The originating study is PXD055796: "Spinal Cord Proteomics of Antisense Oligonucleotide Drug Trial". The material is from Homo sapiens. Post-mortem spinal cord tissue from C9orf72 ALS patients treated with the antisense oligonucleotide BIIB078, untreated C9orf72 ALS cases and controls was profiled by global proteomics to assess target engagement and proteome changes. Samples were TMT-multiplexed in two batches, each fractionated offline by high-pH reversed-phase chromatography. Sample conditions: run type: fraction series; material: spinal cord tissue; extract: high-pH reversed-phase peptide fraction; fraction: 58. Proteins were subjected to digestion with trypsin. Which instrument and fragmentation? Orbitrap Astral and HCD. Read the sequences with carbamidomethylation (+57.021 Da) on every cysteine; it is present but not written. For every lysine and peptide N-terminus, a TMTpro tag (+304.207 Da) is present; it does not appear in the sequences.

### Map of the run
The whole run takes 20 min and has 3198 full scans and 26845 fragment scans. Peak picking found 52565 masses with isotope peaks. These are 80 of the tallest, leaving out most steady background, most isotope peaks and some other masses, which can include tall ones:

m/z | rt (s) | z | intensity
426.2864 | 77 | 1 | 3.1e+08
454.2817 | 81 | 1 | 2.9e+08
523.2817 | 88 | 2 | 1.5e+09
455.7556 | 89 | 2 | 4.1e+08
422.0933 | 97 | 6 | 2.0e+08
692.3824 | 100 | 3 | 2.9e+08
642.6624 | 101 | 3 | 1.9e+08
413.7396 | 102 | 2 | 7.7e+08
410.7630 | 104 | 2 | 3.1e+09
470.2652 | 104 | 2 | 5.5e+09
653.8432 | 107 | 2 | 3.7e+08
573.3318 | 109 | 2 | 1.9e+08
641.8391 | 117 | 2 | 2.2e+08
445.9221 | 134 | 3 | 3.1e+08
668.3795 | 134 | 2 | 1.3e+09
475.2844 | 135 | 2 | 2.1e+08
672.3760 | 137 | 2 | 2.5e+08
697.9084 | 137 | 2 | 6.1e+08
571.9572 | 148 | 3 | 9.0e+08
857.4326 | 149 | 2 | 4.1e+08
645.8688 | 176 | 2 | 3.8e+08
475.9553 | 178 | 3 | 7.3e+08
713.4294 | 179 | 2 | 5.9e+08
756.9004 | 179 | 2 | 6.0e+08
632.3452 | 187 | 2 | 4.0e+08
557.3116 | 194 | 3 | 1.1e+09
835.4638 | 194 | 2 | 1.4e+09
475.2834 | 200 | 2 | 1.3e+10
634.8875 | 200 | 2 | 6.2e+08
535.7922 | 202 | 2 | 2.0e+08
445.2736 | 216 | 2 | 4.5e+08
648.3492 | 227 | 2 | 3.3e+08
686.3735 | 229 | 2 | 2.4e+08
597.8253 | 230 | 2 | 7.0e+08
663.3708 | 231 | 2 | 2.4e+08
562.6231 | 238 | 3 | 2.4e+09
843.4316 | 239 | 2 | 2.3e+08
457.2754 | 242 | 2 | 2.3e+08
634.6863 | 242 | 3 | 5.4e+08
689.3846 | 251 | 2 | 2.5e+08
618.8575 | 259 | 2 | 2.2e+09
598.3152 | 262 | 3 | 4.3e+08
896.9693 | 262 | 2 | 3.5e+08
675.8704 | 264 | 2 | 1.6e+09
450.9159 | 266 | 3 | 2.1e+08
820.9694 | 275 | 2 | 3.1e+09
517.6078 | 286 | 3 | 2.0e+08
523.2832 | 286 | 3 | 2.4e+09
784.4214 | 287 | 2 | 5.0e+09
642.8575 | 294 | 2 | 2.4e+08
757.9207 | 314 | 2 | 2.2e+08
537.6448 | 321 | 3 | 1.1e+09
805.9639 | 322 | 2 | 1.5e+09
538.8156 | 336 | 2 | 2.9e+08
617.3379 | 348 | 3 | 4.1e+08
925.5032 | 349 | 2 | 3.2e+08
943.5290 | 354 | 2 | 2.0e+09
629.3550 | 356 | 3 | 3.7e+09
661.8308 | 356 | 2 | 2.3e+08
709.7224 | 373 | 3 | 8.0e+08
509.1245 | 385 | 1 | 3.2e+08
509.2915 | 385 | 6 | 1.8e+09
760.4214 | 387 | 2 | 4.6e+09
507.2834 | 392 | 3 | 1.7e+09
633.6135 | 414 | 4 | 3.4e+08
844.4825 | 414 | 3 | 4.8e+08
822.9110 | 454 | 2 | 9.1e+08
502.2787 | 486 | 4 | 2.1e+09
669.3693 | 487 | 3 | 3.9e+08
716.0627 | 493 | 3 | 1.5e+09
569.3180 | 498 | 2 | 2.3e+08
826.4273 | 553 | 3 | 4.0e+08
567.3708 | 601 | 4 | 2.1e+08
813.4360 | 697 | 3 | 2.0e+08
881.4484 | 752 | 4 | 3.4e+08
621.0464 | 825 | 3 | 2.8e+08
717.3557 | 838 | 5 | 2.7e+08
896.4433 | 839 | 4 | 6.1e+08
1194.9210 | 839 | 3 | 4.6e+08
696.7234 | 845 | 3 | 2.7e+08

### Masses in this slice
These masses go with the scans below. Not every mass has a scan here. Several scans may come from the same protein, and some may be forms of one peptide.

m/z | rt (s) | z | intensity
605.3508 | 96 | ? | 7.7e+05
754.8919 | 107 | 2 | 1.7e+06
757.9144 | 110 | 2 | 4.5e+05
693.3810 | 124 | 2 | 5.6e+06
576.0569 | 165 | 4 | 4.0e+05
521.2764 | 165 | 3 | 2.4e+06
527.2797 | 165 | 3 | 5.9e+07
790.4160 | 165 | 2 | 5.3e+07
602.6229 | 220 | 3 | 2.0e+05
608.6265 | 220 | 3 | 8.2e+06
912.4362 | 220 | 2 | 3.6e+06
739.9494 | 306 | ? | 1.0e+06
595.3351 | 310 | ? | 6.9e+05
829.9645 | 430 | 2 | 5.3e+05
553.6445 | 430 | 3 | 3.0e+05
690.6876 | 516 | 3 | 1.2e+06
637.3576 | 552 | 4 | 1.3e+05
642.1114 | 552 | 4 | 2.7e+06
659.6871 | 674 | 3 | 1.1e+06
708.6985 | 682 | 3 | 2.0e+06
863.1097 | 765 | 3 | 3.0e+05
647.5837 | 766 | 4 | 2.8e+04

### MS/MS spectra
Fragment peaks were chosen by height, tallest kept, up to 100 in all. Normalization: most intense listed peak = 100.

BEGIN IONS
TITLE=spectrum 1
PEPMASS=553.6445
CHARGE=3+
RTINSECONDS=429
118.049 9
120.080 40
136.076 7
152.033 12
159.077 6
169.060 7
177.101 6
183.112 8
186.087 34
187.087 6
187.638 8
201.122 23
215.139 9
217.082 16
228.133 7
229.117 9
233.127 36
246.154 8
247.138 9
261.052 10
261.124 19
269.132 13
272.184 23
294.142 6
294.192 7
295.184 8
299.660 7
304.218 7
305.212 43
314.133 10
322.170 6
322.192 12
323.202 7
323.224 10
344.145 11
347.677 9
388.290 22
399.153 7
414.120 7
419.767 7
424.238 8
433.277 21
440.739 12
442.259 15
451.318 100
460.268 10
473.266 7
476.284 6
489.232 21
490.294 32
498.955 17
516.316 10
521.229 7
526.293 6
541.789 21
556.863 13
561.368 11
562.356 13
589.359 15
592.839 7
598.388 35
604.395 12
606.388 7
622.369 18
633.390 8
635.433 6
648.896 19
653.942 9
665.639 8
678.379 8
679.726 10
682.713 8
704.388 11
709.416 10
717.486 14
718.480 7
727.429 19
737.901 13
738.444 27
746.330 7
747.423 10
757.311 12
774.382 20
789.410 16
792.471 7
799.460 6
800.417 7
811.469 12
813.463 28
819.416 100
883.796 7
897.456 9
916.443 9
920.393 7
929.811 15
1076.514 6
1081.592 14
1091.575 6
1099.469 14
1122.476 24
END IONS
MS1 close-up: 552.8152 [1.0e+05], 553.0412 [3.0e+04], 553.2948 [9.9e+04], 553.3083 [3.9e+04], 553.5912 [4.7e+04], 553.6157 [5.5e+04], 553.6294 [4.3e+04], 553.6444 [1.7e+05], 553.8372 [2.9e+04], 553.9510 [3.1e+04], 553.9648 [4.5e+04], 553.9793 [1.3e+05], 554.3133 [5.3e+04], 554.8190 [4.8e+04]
Putative IDs:
1) QGVDDIEKF	99%
From: Microtubule-associated protein 1B (MAP1B, P46821)
Peaks accounted for:
120.080	imm(F)
305.212	intact tag
344.145	DDI internal
433.277	b1
473.266	b2-NH3
490.294	b2
561.368	a3
589.359	b3
598.388	y2
704.388	b4
709.416	y3-H2O
727.429	y3
747.423	b8++
819.416	b5

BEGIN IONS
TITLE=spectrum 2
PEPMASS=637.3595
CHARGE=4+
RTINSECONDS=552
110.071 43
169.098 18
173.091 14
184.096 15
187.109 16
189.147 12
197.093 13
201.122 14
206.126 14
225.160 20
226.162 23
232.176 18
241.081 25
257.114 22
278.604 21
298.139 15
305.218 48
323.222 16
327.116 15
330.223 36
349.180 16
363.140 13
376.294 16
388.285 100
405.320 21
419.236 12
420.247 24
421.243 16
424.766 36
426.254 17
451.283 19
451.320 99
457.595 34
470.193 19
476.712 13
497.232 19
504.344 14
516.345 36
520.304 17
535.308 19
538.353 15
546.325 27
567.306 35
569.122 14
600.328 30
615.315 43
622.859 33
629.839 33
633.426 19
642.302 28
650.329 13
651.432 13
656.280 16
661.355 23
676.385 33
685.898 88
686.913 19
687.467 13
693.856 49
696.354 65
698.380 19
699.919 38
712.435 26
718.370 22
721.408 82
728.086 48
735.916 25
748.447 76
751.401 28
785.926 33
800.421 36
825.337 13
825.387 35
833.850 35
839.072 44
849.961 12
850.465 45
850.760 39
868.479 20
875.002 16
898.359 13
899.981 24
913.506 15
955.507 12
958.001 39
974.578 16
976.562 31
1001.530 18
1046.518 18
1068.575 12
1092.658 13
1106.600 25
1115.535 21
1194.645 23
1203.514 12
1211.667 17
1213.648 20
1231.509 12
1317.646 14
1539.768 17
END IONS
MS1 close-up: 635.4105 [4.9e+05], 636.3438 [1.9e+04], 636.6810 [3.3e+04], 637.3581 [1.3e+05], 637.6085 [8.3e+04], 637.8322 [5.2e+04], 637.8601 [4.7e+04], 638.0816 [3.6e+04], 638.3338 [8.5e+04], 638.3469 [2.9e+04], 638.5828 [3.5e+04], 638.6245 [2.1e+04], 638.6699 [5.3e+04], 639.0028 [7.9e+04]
Putative IDs:
1) DFEELKAEEVDVT[Dehydrated]K	60%
2) DFEELKAEEVD[Dehydrated]VTK	30%
The fragments leave the site open.
From: Microtubule-associated protein 1B (MAP1B, P46821)
Peaks accounted for (first sequence):
226.162	y1++
298.139	DVT[Dehydrated] internal
420.247	b1
451.320	y1
516.345	y2-H2O
567.306	b2
633.426	y3
685.898	b6++
696.354	b3
721.408	b7++
748.447	y4
785.926	b8++
825.387	b4
850.465	b9++
899.981	b10++
976.562	y6

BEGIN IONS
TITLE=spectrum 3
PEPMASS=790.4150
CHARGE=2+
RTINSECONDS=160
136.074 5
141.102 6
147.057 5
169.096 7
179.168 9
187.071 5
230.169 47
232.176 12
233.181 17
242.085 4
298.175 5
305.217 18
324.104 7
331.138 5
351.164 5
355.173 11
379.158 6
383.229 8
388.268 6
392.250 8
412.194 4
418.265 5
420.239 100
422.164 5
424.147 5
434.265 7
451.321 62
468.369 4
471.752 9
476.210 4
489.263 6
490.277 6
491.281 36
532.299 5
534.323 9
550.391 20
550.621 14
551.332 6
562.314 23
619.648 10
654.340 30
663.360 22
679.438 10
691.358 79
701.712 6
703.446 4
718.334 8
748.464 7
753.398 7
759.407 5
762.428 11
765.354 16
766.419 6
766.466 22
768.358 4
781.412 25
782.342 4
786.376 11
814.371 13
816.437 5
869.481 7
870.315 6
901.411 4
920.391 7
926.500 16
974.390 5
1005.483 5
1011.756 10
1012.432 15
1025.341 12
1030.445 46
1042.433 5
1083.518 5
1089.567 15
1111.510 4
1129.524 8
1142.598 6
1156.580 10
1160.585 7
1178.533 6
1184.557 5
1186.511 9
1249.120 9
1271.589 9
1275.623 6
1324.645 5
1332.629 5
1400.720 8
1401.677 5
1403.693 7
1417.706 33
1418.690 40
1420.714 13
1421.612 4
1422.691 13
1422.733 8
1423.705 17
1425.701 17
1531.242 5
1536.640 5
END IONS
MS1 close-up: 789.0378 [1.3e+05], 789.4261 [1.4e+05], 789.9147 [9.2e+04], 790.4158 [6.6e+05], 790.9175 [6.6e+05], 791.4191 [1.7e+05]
Putative IDs:
1) DAYCSEVK	99%
From: Microtubule-associated protein 1B (MAP1B, P46821)
Peaks accounted for:
136.074	imm(Y)
305.217	intact tag
392.250	a1
420.239	b1
451.321	y1
491.281	b2
550.391	y2
654.340	b3
679.438	y3
748.464	y4-H2O
766.466	y4
781.412	prec-H2O++
786.376	a4
814.371	b4
901.411	b5
926.500	y5
1012.432	b6-H2O
1030.445	b6
1089.567	y6
1111.510	b7-H2O
1129.524	b7
1142.598	y7-H2O
1160.585	y7

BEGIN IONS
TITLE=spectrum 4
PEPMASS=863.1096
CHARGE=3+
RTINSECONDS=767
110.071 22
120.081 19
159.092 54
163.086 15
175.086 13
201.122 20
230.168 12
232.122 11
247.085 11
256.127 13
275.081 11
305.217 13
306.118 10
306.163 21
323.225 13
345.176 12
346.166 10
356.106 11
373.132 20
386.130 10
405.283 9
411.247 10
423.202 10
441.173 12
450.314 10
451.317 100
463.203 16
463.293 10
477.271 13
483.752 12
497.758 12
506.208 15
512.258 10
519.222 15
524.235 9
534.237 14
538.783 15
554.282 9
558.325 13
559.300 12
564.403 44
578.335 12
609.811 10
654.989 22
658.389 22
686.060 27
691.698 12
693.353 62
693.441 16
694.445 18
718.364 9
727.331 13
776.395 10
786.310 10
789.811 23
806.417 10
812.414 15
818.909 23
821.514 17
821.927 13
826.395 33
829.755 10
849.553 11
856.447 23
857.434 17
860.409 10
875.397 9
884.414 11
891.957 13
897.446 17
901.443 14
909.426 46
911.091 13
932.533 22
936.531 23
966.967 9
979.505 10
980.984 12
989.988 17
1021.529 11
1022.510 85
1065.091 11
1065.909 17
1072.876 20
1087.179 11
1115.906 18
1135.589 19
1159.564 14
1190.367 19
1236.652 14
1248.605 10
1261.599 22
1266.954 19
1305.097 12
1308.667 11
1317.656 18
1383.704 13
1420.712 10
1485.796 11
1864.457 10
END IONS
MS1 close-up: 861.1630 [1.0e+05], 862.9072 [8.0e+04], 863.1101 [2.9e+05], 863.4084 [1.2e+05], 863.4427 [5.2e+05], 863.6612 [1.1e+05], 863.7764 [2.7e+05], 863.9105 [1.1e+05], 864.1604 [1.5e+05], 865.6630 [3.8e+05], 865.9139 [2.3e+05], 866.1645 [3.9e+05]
Putative IDs:
1) SWDTN[Deamidated]LIECNLDQELK	99%
From: Microtubule-associated protein 1B (MAP1B, P46821)
Peaks accounted for:
159.092	imm(W)
373.132	DQE internal
451.317	y1
564.403	y2
578.335	b2
693.353	b3
693.441	y3
718.364	y9-NH3++
776.395	b4-H2O
821.514	y4
857.434	prec-NH3+++
909.426	b5
936.531	y5
1022.510	b6
1135.589	b7

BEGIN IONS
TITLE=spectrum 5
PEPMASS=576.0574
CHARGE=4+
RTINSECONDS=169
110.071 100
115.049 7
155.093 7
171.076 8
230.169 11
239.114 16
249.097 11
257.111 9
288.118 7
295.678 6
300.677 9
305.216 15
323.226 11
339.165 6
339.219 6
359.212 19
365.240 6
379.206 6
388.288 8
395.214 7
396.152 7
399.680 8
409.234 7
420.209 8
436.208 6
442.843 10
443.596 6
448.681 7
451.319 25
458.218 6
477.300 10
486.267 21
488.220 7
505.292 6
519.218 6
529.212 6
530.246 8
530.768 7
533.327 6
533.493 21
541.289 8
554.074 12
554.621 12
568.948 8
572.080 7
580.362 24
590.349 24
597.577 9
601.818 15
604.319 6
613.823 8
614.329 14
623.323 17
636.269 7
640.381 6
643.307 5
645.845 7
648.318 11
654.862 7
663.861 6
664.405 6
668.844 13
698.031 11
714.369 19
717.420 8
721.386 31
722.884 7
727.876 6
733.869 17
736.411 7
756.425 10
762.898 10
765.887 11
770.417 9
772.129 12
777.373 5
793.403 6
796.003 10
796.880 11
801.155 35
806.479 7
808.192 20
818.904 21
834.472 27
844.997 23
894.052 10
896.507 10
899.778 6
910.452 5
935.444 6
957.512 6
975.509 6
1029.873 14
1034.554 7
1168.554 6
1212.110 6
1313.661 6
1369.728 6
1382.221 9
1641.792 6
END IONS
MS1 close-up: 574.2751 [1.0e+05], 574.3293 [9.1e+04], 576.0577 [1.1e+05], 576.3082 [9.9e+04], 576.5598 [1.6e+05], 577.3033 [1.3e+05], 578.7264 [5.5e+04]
Putative IDs:
1) EVGMLHQQVEEHEK	99%
From: Centrosomal protein of 63 kDa (CEP63, Q96MT8)
Peaks accounted for:
110.071	imm(H)
305.216	intact tag
359.212	y3++
379.206	LHQ internal
396.152	EEH internal
451.319	y1
486.267	b6++
533.327	b2
541.289	b7-H2O++
580.362	y2
590.349	b3
601.818	y7++
614.329	b8++
623.323	y13+++
654.862	b9-H2O++
663.861	b9++
717.420	y3
721.386	b4
806.479	a5
834.472	b5
975.509	y5
1313.661	y8-NH3

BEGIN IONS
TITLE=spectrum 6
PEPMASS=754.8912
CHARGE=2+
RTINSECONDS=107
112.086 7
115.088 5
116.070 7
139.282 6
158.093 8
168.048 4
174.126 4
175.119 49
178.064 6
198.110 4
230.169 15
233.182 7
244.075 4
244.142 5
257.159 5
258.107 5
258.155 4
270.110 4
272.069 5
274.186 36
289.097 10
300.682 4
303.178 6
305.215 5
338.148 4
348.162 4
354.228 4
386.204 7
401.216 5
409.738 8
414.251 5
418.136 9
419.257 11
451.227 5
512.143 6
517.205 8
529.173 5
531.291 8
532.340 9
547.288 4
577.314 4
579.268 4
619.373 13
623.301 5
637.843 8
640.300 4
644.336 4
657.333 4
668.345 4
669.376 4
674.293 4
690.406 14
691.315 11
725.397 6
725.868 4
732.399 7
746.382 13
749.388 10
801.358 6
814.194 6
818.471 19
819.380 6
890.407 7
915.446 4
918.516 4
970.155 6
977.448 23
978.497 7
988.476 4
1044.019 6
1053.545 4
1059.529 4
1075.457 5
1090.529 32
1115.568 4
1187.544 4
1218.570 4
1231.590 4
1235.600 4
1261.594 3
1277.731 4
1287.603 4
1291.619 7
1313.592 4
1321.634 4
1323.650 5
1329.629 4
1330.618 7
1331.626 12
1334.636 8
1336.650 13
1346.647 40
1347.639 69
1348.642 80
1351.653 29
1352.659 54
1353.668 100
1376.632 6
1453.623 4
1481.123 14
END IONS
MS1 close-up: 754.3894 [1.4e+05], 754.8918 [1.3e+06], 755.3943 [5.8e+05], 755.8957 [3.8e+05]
Putative IDs:
1) NLSAQCQEVR	99%
From: Isoform 1 of Rho guanine nucleotide exchange factor 7 (ARHGEF7, Q14155-1) (or a close relative)
Peaks accounted for:
112.086	imm(R-NH3)
158.093	y1-NH3
175.119	y1
257.159	y2-NH3
274.186	y2
305.215	intact tag
386.204	y3-NH3
418.136	CQE internal
419.257	b1
517.205	CQEV internal
531.291	y4
532.340	b2
619.373	b3
674.293	y5-NH3
690.406	b4
691.315	y5
746.382	prec-NH3++
801.358	y6-H2O
818.471	b5
819.380	y6
890.407	y7
977.448	y8
978.497	b6
1090.529	y9
1218.570	b8-NH3
1235.600	b8

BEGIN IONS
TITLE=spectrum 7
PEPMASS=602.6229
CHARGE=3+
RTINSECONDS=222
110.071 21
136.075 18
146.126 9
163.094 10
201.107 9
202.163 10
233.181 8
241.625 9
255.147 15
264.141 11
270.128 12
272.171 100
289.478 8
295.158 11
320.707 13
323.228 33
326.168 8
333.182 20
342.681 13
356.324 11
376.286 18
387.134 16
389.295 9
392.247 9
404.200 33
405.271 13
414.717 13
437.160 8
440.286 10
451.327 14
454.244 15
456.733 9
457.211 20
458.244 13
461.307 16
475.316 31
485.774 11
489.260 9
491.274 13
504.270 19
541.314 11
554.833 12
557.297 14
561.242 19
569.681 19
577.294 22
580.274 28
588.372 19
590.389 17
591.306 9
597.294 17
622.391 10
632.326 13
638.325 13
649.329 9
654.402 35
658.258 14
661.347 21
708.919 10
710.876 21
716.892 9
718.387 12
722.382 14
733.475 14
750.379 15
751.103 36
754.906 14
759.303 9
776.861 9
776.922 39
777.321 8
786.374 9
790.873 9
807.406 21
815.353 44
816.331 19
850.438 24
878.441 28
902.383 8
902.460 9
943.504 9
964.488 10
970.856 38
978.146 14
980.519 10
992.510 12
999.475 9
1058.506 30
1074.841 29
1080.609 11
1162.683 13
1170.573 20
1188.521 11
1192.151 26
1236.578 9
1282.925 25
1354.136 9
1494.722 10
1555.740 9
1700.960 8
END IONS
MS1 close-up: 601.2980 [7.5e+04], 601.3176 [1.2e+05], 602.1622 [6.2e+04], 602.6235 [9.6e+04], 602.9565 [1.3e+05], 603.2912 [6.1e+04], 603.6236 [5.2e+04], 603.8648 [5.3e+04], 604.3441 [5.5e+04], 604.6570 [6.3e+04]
Putative IDs:
1) CDIGGALGQS[Dehydrated]CEPR	70%
2) CDIGGALGQSCE[Dehydrated]PR	5%
3) another sequence or form	25%
The fragments leave the site open.
From: Laminin subunit alpha-5 (LAMA5, O15230), if the peptide is right
Peaks accounted for (first sequence):
201.107	y3++
255.147	y2-NH3
272.171	y2
561.242	y4
580.274	b2
722.382	a4
750.379	b4
807.406	b5
815.353	y7
850.438	a6
878.441	b6
999.475	y9

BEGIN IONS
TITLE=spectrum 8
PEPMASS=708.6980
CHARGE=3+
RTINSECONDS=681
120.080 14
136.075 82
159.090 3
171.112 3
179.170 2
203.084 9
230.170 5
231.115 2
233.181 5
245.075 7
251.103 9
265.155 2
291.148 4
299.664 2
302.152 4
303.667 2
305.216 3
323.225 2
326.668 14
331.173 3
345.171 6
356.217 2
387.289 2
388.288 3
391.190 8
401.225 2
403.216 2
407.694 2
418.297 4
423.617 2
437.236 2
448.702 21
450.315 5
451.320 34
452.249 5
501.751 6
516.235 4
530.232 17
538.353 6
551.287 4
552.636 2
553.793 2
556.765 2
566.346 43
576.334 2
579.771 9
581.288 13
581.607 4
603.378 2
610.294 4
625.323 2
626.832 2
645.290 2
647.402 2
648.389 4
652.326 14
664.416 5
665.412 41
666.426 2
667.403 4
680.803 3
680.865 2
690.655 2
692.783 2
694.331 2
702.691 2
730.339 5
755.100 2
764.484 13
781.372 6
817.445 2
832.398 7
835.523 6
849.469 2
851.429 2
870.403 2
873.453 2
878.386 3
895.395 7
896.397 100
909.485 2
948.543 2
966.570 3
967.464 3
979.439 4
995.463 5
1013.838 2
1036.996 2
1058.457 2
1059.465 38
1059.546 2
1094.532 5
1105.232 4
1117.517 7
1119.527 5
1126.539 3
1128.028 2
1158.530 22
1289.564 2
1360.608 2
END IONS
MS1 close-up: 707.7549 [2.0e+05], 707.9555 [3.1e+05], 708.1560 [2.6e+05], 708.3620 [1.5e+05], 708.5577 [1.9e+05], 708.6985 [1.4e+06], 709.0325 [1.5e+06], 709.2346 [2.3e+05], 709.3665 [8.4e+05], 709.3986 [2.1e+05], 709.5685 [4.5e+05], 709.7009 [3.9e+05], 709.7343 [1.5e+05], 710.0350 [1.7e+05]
Putative IDs:
1) M[Oxidation]EAEDYVMAVVDK	99%
From: Microtubule-associated protein 1B (MAP1B, P46821)
Peaks accounted for:
136.075	imm(Y)
171.112	AV internal
203.084	MA internal
231.115	VM internal
245.075	ED internal
302.152	VMA internal
305.216	intact tag
451.320	y1
452.249	b1
566.346	y2
581.288	b2
647.402	y3-H2O
648.389	y3-NH3
652.326	b3
665.412	y3
702.691	prec-H2O+++
764.484	y4
781.372	b4
832.398	b5-CH4SO
835.523	y5
878.386	b5-H2O
896.397	b5
948.543	y6-H2O
966.570	y6
995.463	b6-CH4SO
1059.465	b6
1094.532	b7-CH4SO
1158.530	b7
1289.564	b8
1360.608	b9

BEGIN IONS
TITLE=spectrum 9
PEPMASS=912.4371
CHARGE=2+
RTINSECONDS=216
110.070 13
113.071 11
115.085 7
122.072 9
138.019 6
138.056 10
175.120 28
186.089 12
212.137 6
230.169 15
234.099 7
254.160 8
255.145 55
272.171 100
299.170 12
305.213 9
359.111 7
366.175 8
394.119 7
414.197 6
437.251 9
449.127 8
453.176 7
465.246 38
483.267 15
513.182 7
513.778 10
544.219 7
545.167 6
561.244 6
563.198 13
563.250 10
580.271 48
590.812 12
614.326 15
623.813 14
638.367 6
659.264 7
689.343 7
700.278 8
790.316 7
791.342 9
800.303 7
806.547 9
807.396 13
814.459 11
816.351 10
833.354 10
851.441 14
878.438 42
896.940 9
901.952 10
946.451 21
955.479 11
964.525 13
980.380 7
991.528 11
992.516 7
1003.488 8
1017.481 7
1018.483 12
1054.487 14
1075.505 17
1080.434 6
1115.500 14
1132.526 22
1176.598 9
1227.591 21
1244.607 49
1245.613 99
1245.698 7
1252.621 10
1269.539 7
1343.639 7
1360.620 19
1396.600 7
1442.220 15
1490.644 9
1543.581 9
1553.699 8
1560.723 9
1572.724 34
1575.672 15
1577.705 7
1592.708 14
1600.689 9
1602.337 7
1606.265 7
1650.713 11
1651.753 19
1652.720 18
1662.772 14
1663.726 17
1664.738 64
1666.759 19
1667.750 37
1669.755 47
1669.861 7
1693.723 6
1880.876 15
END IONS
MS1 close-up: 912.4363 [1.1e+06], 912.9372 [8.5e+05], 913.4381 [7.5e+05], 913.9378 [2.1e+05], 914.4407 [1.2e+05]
Putative IDs:
1) CDIGGALGQSCEPR	99%
From: Laminin subunit alpha-5 (LAMA5, O15230)
Peaks accounted for:
175.120	y1
186.089	GGA internal
254.160	y2-H2O
255.145	y2-NH3
272.171	y2
299.170	LGQ internal
305.213	intact tag
437.251	a1
465.246	b1
544.219	y4-NH3
561.244	y4
580.271	b2
807.396	b5
833.354	y7
878.438	b6
946.451	y8
991.528	b7
1017.481	y9
1176.598	b9
1227.591	y12-NH3
1244.607	y12
1245.613	b10-H2O

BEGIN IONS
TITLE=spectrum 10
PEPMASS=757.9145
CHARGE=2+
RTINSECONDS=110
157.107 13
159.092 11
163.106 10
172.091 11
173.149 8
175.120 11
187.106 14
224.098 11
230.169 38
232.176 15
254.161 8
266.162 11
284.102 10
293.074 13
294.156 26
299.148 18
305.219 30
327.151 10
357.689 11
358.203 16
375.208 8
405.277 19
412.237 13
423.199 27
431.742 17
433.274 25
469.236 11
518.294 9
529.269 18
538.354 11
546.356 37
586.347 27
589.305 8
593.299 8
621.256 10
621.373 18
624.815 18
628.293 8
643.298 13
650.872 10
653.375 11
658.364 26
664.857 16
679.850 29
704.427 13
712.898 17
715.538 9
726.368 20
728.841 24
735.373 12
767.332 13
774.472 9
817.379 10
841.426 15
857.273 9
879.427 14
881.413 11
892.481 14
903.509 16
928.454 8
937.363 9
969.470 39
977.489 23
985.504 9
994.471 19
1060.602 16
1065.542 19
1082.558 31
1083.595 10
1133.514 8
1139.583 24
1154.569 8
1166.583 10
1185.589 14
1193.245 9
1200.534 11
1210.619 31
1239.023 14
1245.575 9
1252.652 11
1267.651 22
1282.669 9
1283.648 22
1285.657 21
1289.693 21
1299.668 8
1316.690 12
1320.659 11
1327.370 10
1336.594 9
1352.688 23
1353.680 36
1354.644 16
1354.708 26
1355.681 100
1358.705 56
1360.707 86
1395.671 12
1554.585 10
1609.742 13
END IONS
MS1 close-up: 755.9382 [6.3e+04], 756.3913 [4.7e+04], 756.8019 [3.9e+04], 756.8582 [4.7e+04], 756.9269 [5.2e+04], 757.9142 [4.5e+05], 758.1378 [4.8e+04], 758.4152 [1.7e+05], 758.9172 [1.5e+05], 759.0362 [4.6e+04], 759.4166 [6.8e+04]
Putative IDs:
1) QLGAQSPGREPA	35%
2) another sequence or form	65%
From: Microtubule-associated protein 1B (MAP1B, P46821), if the peptide is right
Peaks accounted for:
187.106	y2
405.277	a1
433.274	b1
529.269	y5
546.356	b2
586.347	b3-NH3
664.857	b10++
841.426	y8
969.470	y10
1065.542	y11-NH3
1082.558	y11

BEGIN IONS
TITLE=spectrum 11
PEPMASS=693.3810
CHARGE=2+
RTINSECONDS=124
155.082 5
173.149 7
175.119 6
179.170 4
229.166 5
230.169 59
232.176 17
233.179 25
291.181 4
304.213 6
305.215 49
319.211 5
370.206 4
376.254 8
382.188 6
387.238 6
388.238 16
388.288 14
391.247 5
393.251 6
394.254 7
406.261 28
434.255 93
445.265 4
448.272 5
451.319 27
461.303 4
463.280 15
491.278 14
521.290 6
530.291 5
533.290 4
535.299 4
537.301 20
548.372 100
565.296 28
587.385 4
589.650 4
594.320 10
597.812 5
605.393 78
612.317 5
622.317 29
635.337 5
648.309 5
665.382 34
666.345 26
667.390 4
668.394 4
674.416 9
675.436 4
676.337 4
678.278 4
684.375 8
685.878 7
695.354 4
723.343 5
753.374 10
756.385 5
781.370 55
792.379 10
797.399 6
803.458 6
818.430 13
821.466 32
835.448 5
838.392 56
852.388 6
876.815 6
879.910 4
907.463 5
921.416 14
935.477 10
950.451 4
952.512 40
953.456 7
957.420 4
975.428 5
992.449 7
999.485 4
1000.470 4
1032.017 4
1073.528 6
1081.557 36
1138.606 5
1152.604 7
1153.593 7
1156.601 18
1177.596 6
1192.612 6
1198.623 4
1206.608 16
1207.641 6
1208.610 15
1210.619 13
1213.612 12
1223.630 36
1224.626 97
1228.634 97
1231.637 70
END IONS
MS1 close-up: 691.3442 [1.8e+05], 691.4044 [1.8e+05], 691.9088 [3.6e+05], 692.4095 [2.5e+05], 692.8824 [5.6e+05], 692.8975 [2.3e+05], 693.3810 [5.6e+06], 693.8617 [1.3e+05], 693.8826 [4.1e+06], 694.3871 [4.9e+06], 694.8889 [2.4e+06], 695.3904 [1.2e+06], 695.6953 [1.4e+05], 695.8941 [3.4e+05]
Putative IDs:
1) EMESGPK	90%
From: Hematopoietic lineage cell-specific protein (HCLS1, P14317)
Peaks accounted for:
305.215	intact tag
406.261	a1
434.255	b1
451.319	y1
537.301	a2
548.372	y2
565.296	b2
587.385	y3-H2O
605.393	y3
666.345	a3
674.416	y4-H2O
684.375	prec-H2O++
753.374	a4
781.370	b4
803.458	y5-H2O
821.466	y5
838.392	b5
935.477	y6-NH3
952.512	y6

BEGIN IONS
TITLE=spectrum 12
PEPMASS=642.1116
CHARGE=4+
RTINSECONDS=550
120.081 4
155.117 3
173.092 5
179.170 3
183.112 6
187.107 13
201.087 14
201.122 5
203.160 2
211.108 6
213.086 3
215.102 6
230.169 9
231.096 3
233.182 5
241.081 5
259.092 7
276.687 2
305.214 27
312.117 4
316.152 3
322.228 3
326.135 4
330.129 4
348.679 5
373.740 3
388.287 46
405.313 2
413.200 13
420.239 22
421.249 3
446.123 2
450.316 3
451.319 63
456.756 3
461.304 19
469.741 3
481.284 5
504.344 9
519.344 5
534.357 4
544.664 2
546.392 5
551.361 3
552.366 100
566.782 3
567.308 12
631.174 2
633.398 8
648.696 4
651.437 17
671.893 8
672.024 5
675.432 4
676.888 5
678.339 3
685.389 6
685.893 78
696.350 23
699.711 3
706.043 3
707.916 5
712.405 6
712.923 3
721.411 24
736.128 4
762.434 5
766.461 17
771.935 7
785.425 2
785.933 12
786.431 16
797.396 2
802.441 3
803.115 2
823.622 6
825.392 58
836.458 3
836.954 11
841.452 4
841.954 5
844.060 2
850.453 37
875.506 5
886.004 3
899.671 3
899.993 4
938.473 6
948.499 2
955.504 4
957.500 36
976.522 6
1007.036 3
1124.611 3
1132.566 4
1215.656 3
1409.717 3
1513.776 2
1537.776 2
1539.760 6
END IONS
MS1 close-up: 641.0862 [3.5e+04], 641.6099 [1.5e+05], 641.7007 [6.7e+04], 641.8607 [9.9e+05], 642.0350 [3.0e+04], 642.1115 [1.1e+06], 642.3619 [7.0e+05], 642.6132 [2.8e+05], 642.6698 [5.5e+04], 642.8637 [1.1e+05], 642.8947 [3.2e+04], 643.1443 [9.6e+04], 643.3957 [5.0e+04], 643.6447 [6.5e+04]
Putative IDs:
1) DFEELKAEEVDVTK picked at isotope +1	99%
From: Microtubule-associated protein 1B (MAP1B, P46821)
Peaks accounted for:
120.081	imm(F)
173.092	AE-CO internal
183.112	VT-H2O internal
187.107	VD-CO internal
201.087	AE internal
201.122	VT internal
215.102	VD internal
231.096	EE-CO internal
241.081	EE-H2O internal
259.092	EE internal
276.687	y2++
305.214	intact tag
312.117	AEE-H2O internal
330.129	AEE internal
420.239	b1
451.319	y1
504.344	KA internal
534.357	y2-H2O
546.392	LK internal
552.366	y2
567.308	b2
651.437	y3
675.432	ELK internal
676.888	b6-H2O++
678.339	b3-H2O
685.893	b6++
696.350	b3
712.405	b7-H2O++
721.411	b7++
762.434	KAEE internal
766.461	y4
785.933	b8++
786.431	b8++ iso1
797.396	a4
825.392	b4
841.452	b9-H2O++
841.954	b9-H2O++ iso1
850.453	b9++
899.993	b10++
938.473	b5
948.499	b11-H2O++
957.500	b11++
1007.036	b12++

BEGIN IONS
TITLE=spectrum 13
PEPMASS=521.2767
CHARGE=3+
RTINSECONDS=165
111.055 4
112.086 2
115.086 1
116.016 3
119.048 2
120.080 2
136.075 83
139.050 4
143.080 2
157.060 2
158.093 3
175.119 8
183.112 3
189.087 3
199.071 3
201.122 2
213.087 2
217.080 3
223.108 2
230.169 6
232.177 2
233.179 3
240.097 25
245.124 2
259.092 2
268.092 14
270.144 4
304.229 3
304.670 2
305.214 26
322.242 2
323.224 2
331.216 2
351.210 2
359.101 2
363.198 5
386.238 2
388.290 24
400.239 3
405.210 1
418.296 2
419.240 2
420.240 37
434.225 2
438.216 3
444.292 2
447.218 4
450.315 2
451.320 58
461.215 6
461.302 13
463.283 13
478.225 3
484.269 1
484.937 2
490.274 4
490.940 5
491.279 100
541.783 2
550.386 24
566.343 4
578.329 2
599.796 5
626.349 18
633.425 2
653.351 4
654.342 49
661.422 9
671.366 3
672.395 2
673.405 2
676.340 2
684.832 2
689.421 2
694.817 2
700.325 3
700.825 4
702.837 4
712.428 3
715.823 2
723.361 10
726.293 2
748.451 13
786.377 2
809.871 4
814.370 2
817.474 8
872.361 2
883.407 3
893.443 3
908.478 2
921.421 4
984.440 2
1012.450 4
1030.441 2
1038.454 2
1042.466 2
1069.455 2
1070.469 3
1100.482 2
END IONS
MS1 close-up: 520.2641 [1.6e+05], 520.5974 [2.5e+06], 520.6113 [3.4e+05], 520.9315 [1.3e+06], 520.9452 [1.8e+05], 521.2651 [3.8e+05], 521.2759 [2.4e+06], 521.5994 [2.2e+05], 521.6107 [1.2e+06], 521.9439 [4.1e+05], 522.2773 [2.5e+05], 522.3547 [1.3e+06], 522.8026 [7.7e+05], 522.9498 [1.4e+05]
Compared with scan 3, this peptide measures about 18.01 Da lighter. Recurring here: scan 3's b1, b2, b3, b4, y1 and y2. Moved by the same mass: that scan's b6 to 1012.450, y3 to 661.422, y4 to 748.451, y5 to 908.478.
Putative IDs:
1) DAYCSE[Dehydrated]VK	55%
2) DAYCS[Dehydrated]EVK	35%
The fragments leave the site open.
From: Microtubule-associated protein 1B (MAP1B, P46821)
Peaks accounted for (first sequence):
136.075	imm(Y)
199.071	SE[Dehydrated] internal
305.214	intact tag
331.216	y3++
359.101	CSE[Dehydrated] internal
420.240	b1
451.320	y1
463.283	a2
491.279	b2
550.386	y2
626.349	a3
654.342	b3
661.422	y3
748.451	y4
786.377	a4
814.370	b4
883.407	b5-H2O
908.478	y5
984.440	a6
1012.450	b6

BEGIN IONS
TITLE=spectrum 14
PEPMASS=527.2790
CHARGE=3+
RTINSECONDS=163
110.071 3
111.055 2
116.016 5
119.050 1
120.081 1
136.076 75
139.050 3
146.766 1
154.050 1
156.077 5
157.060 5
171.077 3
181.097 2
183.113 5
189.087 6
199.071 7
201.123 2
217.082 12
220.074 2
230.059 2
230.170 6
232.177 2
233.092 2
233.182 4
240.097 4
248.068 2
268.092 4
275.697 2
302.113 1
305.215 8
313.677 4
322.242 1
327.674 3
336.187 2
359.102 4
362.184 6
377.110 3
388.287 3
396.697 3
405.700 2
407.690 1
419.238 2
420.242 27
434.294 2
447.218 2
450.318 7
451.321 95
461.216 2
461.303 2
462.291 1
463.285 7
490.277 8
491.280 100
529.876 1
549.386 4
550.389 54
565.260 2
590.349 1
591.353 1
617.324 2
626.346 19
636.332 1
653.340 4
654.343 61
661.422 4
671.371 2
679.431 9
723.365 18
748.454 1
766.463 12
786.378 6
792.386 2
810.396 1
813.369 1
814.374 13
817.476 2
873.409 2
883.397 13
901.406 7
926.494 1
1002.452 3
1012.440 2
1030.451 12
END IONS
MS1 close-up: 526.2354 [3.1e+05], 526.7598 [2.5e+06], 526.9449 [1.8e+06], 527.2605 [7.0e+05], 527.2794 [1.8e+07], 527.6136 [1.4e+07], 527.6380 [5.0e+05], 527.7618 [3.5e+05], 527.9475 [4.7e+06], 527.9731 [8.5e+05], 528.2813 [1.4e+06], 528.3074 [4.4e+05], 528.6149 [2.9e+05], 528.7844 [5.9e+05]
Same neutral mass as scan 3, at another charge and at about the same time. The peaks in common include that scan's b4, b5, b6, y1, y2, y3, y4 and y5.
Putative IDs:
1) DAYCSEVK	99%
From: Microtubule-associated protein 1B (MAP1B, P46821)
Peaks accounted for:
136.076	imm(Y)
189.087	SE-CO internal
199.071	SE-H2O internal
217.082	SE internal
220.074	CS-CO internal
230.059	CS-H2O internal
248.068	CS internal
275.697	y2++
305.215	intact tag
359.102	CSE-H2O internal
377.110	CSE internal
420.242	b1
434.294	y1-NH3
451.321	y1
463.285	a2
491.280	b2
550.389	y2
626.346	a3
636.332	b3-H2O
654.343	b3
661.422	y3-H2O
679.431	y3
748.454	y4-H2O
766.463	y4
786.378	a4
814.374	b4
873.409	a5
883.397	b5-H2O
901.406	b5
926.494	y5
1002.452	a6
1012.440	b6-H2O
1030.451	b6

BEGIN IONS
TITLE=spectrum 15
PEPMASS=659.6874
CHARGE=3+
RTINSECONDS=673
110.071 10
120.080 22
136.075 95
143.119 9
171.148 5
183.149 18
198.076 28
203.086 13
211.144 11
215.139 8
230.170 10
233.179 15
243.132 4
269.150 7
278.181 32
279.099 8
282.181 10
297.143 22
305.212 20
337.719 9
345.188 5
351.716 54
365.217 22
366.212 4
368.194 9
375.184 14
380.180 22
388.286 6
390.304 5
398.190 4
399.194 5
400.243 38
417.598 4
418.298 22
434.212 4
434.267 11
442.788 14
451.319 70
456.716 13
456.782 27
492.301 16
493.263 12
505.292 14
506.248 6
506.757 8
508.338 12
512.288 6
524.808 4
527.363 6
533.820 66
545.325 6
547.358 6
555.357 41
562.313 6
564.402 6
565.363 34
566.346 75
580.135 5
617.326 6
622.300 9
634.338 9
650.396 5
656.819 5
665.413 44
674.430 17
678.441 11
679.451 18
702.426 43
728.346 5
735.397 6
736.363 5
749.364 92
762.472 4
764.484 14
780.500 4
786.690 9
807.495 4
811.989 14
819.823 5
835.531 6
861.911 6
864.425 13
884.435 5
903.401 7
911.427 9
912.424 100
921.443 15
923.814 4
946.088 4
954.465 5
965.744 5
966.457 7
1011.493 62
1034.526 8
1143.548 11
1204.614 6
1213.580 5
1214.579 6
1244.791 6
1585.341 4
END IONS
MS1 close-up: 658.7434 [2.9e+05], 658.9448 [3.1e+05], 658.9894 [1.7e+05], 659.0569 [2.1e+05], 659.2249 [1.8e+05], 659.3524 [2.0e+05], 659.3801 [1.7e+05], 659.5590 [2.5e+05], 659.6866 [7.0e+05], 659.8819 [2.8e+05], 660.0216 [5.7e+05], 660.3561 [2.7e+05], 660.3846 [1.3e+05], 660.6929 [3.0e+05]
Relative to scan 8, this peptide measures about 147.03 Da lighter. Shared peaks include that scan's y1, y2, y3 and y4. Moved by the same mass: that scan's b3 to 505.292 (b2 here), b4 to 634.338 (b3 here), b5 to 749.364 (b4 here), b6 to 912.424 (b5 here), b7 to 1011.493 (b6 here).
Putative IDs:
1) EAEDYVMAVVDK	99%
From: Microtubule-associated protein 1B (MAP1B, P46821)
Peaks accounted for:
136.075	imm(Y)
305.212	intact tag
451.319	y1
505.292	b2
524.808	y7-NH3++
566.346	y2
634.338	b3
665.413	y3
749.364	b4
764.484	y4
884.435	a5
912.424	b5
1011.493	b6
1213.580	b8
1214.579	b8 iso1

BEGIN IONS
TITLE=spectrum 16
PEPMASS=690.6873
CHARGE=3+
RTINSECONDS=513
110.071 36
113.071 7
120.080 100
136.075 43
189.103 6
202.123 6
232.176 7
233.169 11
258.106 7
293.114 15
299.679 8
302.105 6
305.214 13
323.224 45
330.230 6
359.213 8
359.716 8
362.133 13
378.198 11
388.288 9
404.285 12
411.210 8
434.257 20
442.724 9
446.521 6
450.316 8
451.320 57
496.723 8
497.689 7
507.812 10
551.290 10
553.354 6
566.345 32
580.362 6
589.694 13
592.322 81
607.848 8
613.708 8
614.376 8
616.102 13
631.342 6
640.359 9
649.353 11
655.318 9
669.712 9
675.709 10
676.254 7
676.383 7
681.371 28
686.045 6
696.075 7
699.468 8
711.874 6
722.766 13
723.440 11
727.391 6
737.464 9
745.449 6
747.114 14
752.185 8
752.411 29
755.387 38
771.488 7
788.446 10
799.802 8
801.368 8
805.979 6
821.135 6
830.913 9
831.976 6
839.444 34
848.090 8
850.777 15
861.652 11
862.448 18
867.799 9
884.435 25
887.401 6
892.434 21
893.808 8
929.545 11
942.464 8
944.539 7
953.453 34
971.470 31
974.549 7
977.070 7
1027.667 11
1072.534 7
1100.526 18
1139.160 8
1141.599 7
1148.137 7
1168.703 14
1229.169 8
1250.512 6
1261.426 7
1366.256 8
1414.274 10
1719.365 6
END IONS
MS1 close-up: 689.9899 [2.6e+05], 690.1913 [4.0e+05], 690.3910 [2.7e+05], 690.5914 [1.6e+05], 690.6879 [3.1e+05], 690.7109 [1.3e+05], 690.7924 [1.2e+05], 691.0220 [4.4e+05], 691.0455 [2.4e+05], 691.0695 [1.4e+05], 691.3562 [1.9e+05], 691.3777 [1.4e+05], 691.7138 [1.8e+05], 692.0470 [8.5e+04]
Putative IDs:
1) ESAYESFLSADDK	99%
From: Microtubule-associated protein 1B (MAP1B, P46821)
Peaks accounted for:
120.080	imm(F)
136.075	imm(Y)
293.114	YE internal
305.214	intact tag
434.257	b1
451.320	y1
566.345	y2
592.322	b3
681.371	y3
727.391	a4
752.411	y4
755.387	b4
839.444	y5
884.435	b5
953.453	b6-H2O
971.470	b6
1100.526	b7-H2O

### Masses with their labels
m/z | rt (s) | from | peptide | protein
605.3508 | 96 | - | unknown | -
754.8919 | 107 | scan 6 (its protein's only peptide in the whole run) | NLSAQCQEVR | ARHGEF7 (or a close relative) (rests on one peptide)
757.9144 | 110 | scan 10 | QLGAQSPGREPA (only a guess) | MAP1B, if the peptide is right
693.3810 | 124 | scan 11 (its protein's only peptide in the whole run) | EMESGPK | HCLS1 (rests on one peptide)
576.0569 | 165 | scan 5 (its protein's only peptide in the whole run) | EVGMLHQQVEEHEK | CEP63 (rests on one peptide)
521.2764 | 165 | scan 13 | DAYCSE[Dehydrated]VK (site uncertain) | MAP1B
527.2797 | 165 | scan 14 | DAYCSEVK | MAP1B
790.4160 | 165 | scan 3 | DAYCSEVK | MAP1B
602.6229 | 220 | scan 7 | CDIGGALGQS[Dehydrated]CEPR (uncertain) | LAMA5, if the peptide is right
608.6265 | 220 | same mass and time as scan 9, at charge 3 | CDIGGALGQSCEPR | LAMA5
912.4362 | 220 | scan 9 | CDIGGALGQSCEPR | LAMA5
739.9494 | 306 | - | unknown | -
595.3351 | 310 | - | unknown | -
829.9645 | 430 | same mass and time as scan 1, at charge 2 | QGVDDIEKF | MAP1B
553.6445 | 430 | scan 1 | QGVDDIEKF | MAP1B
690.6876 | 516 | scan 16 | ESAYESFLSADDK | MAP1B
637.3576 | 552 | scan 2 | DFEELKAEEVDVT[Dehydrated]K (site uncertain) | MAP1B
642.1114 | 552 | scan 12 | DFEELKAEEVDVTK picked at isotope +1 | MAP1B
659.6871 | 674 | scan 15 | EAEDYVMAVVDK | MAP1B
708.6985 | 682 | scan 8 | M[Oxidation]EAEDYVMAVVDK | MAP1B
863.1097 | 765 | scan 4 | SWDTN[Deamidated]LIECNLDQELK | MAP1B
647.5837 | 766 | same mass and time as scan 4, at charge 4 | SWDTN[Deamidated]LIECNLDQELK | MAP1B

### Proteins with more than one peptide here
- Scans 1, 2, 3, 4, 8, 12, 13, 14, 15 and 16: 7 peptides of Microtubule-associated protein 1B (MAP1B, P46821). These scans cover residues 65-80, 839-852, 918-926, 1039-1051, 1225-1232 and 1407-1419 of its 2468 residues. Scan 10 may belong here too.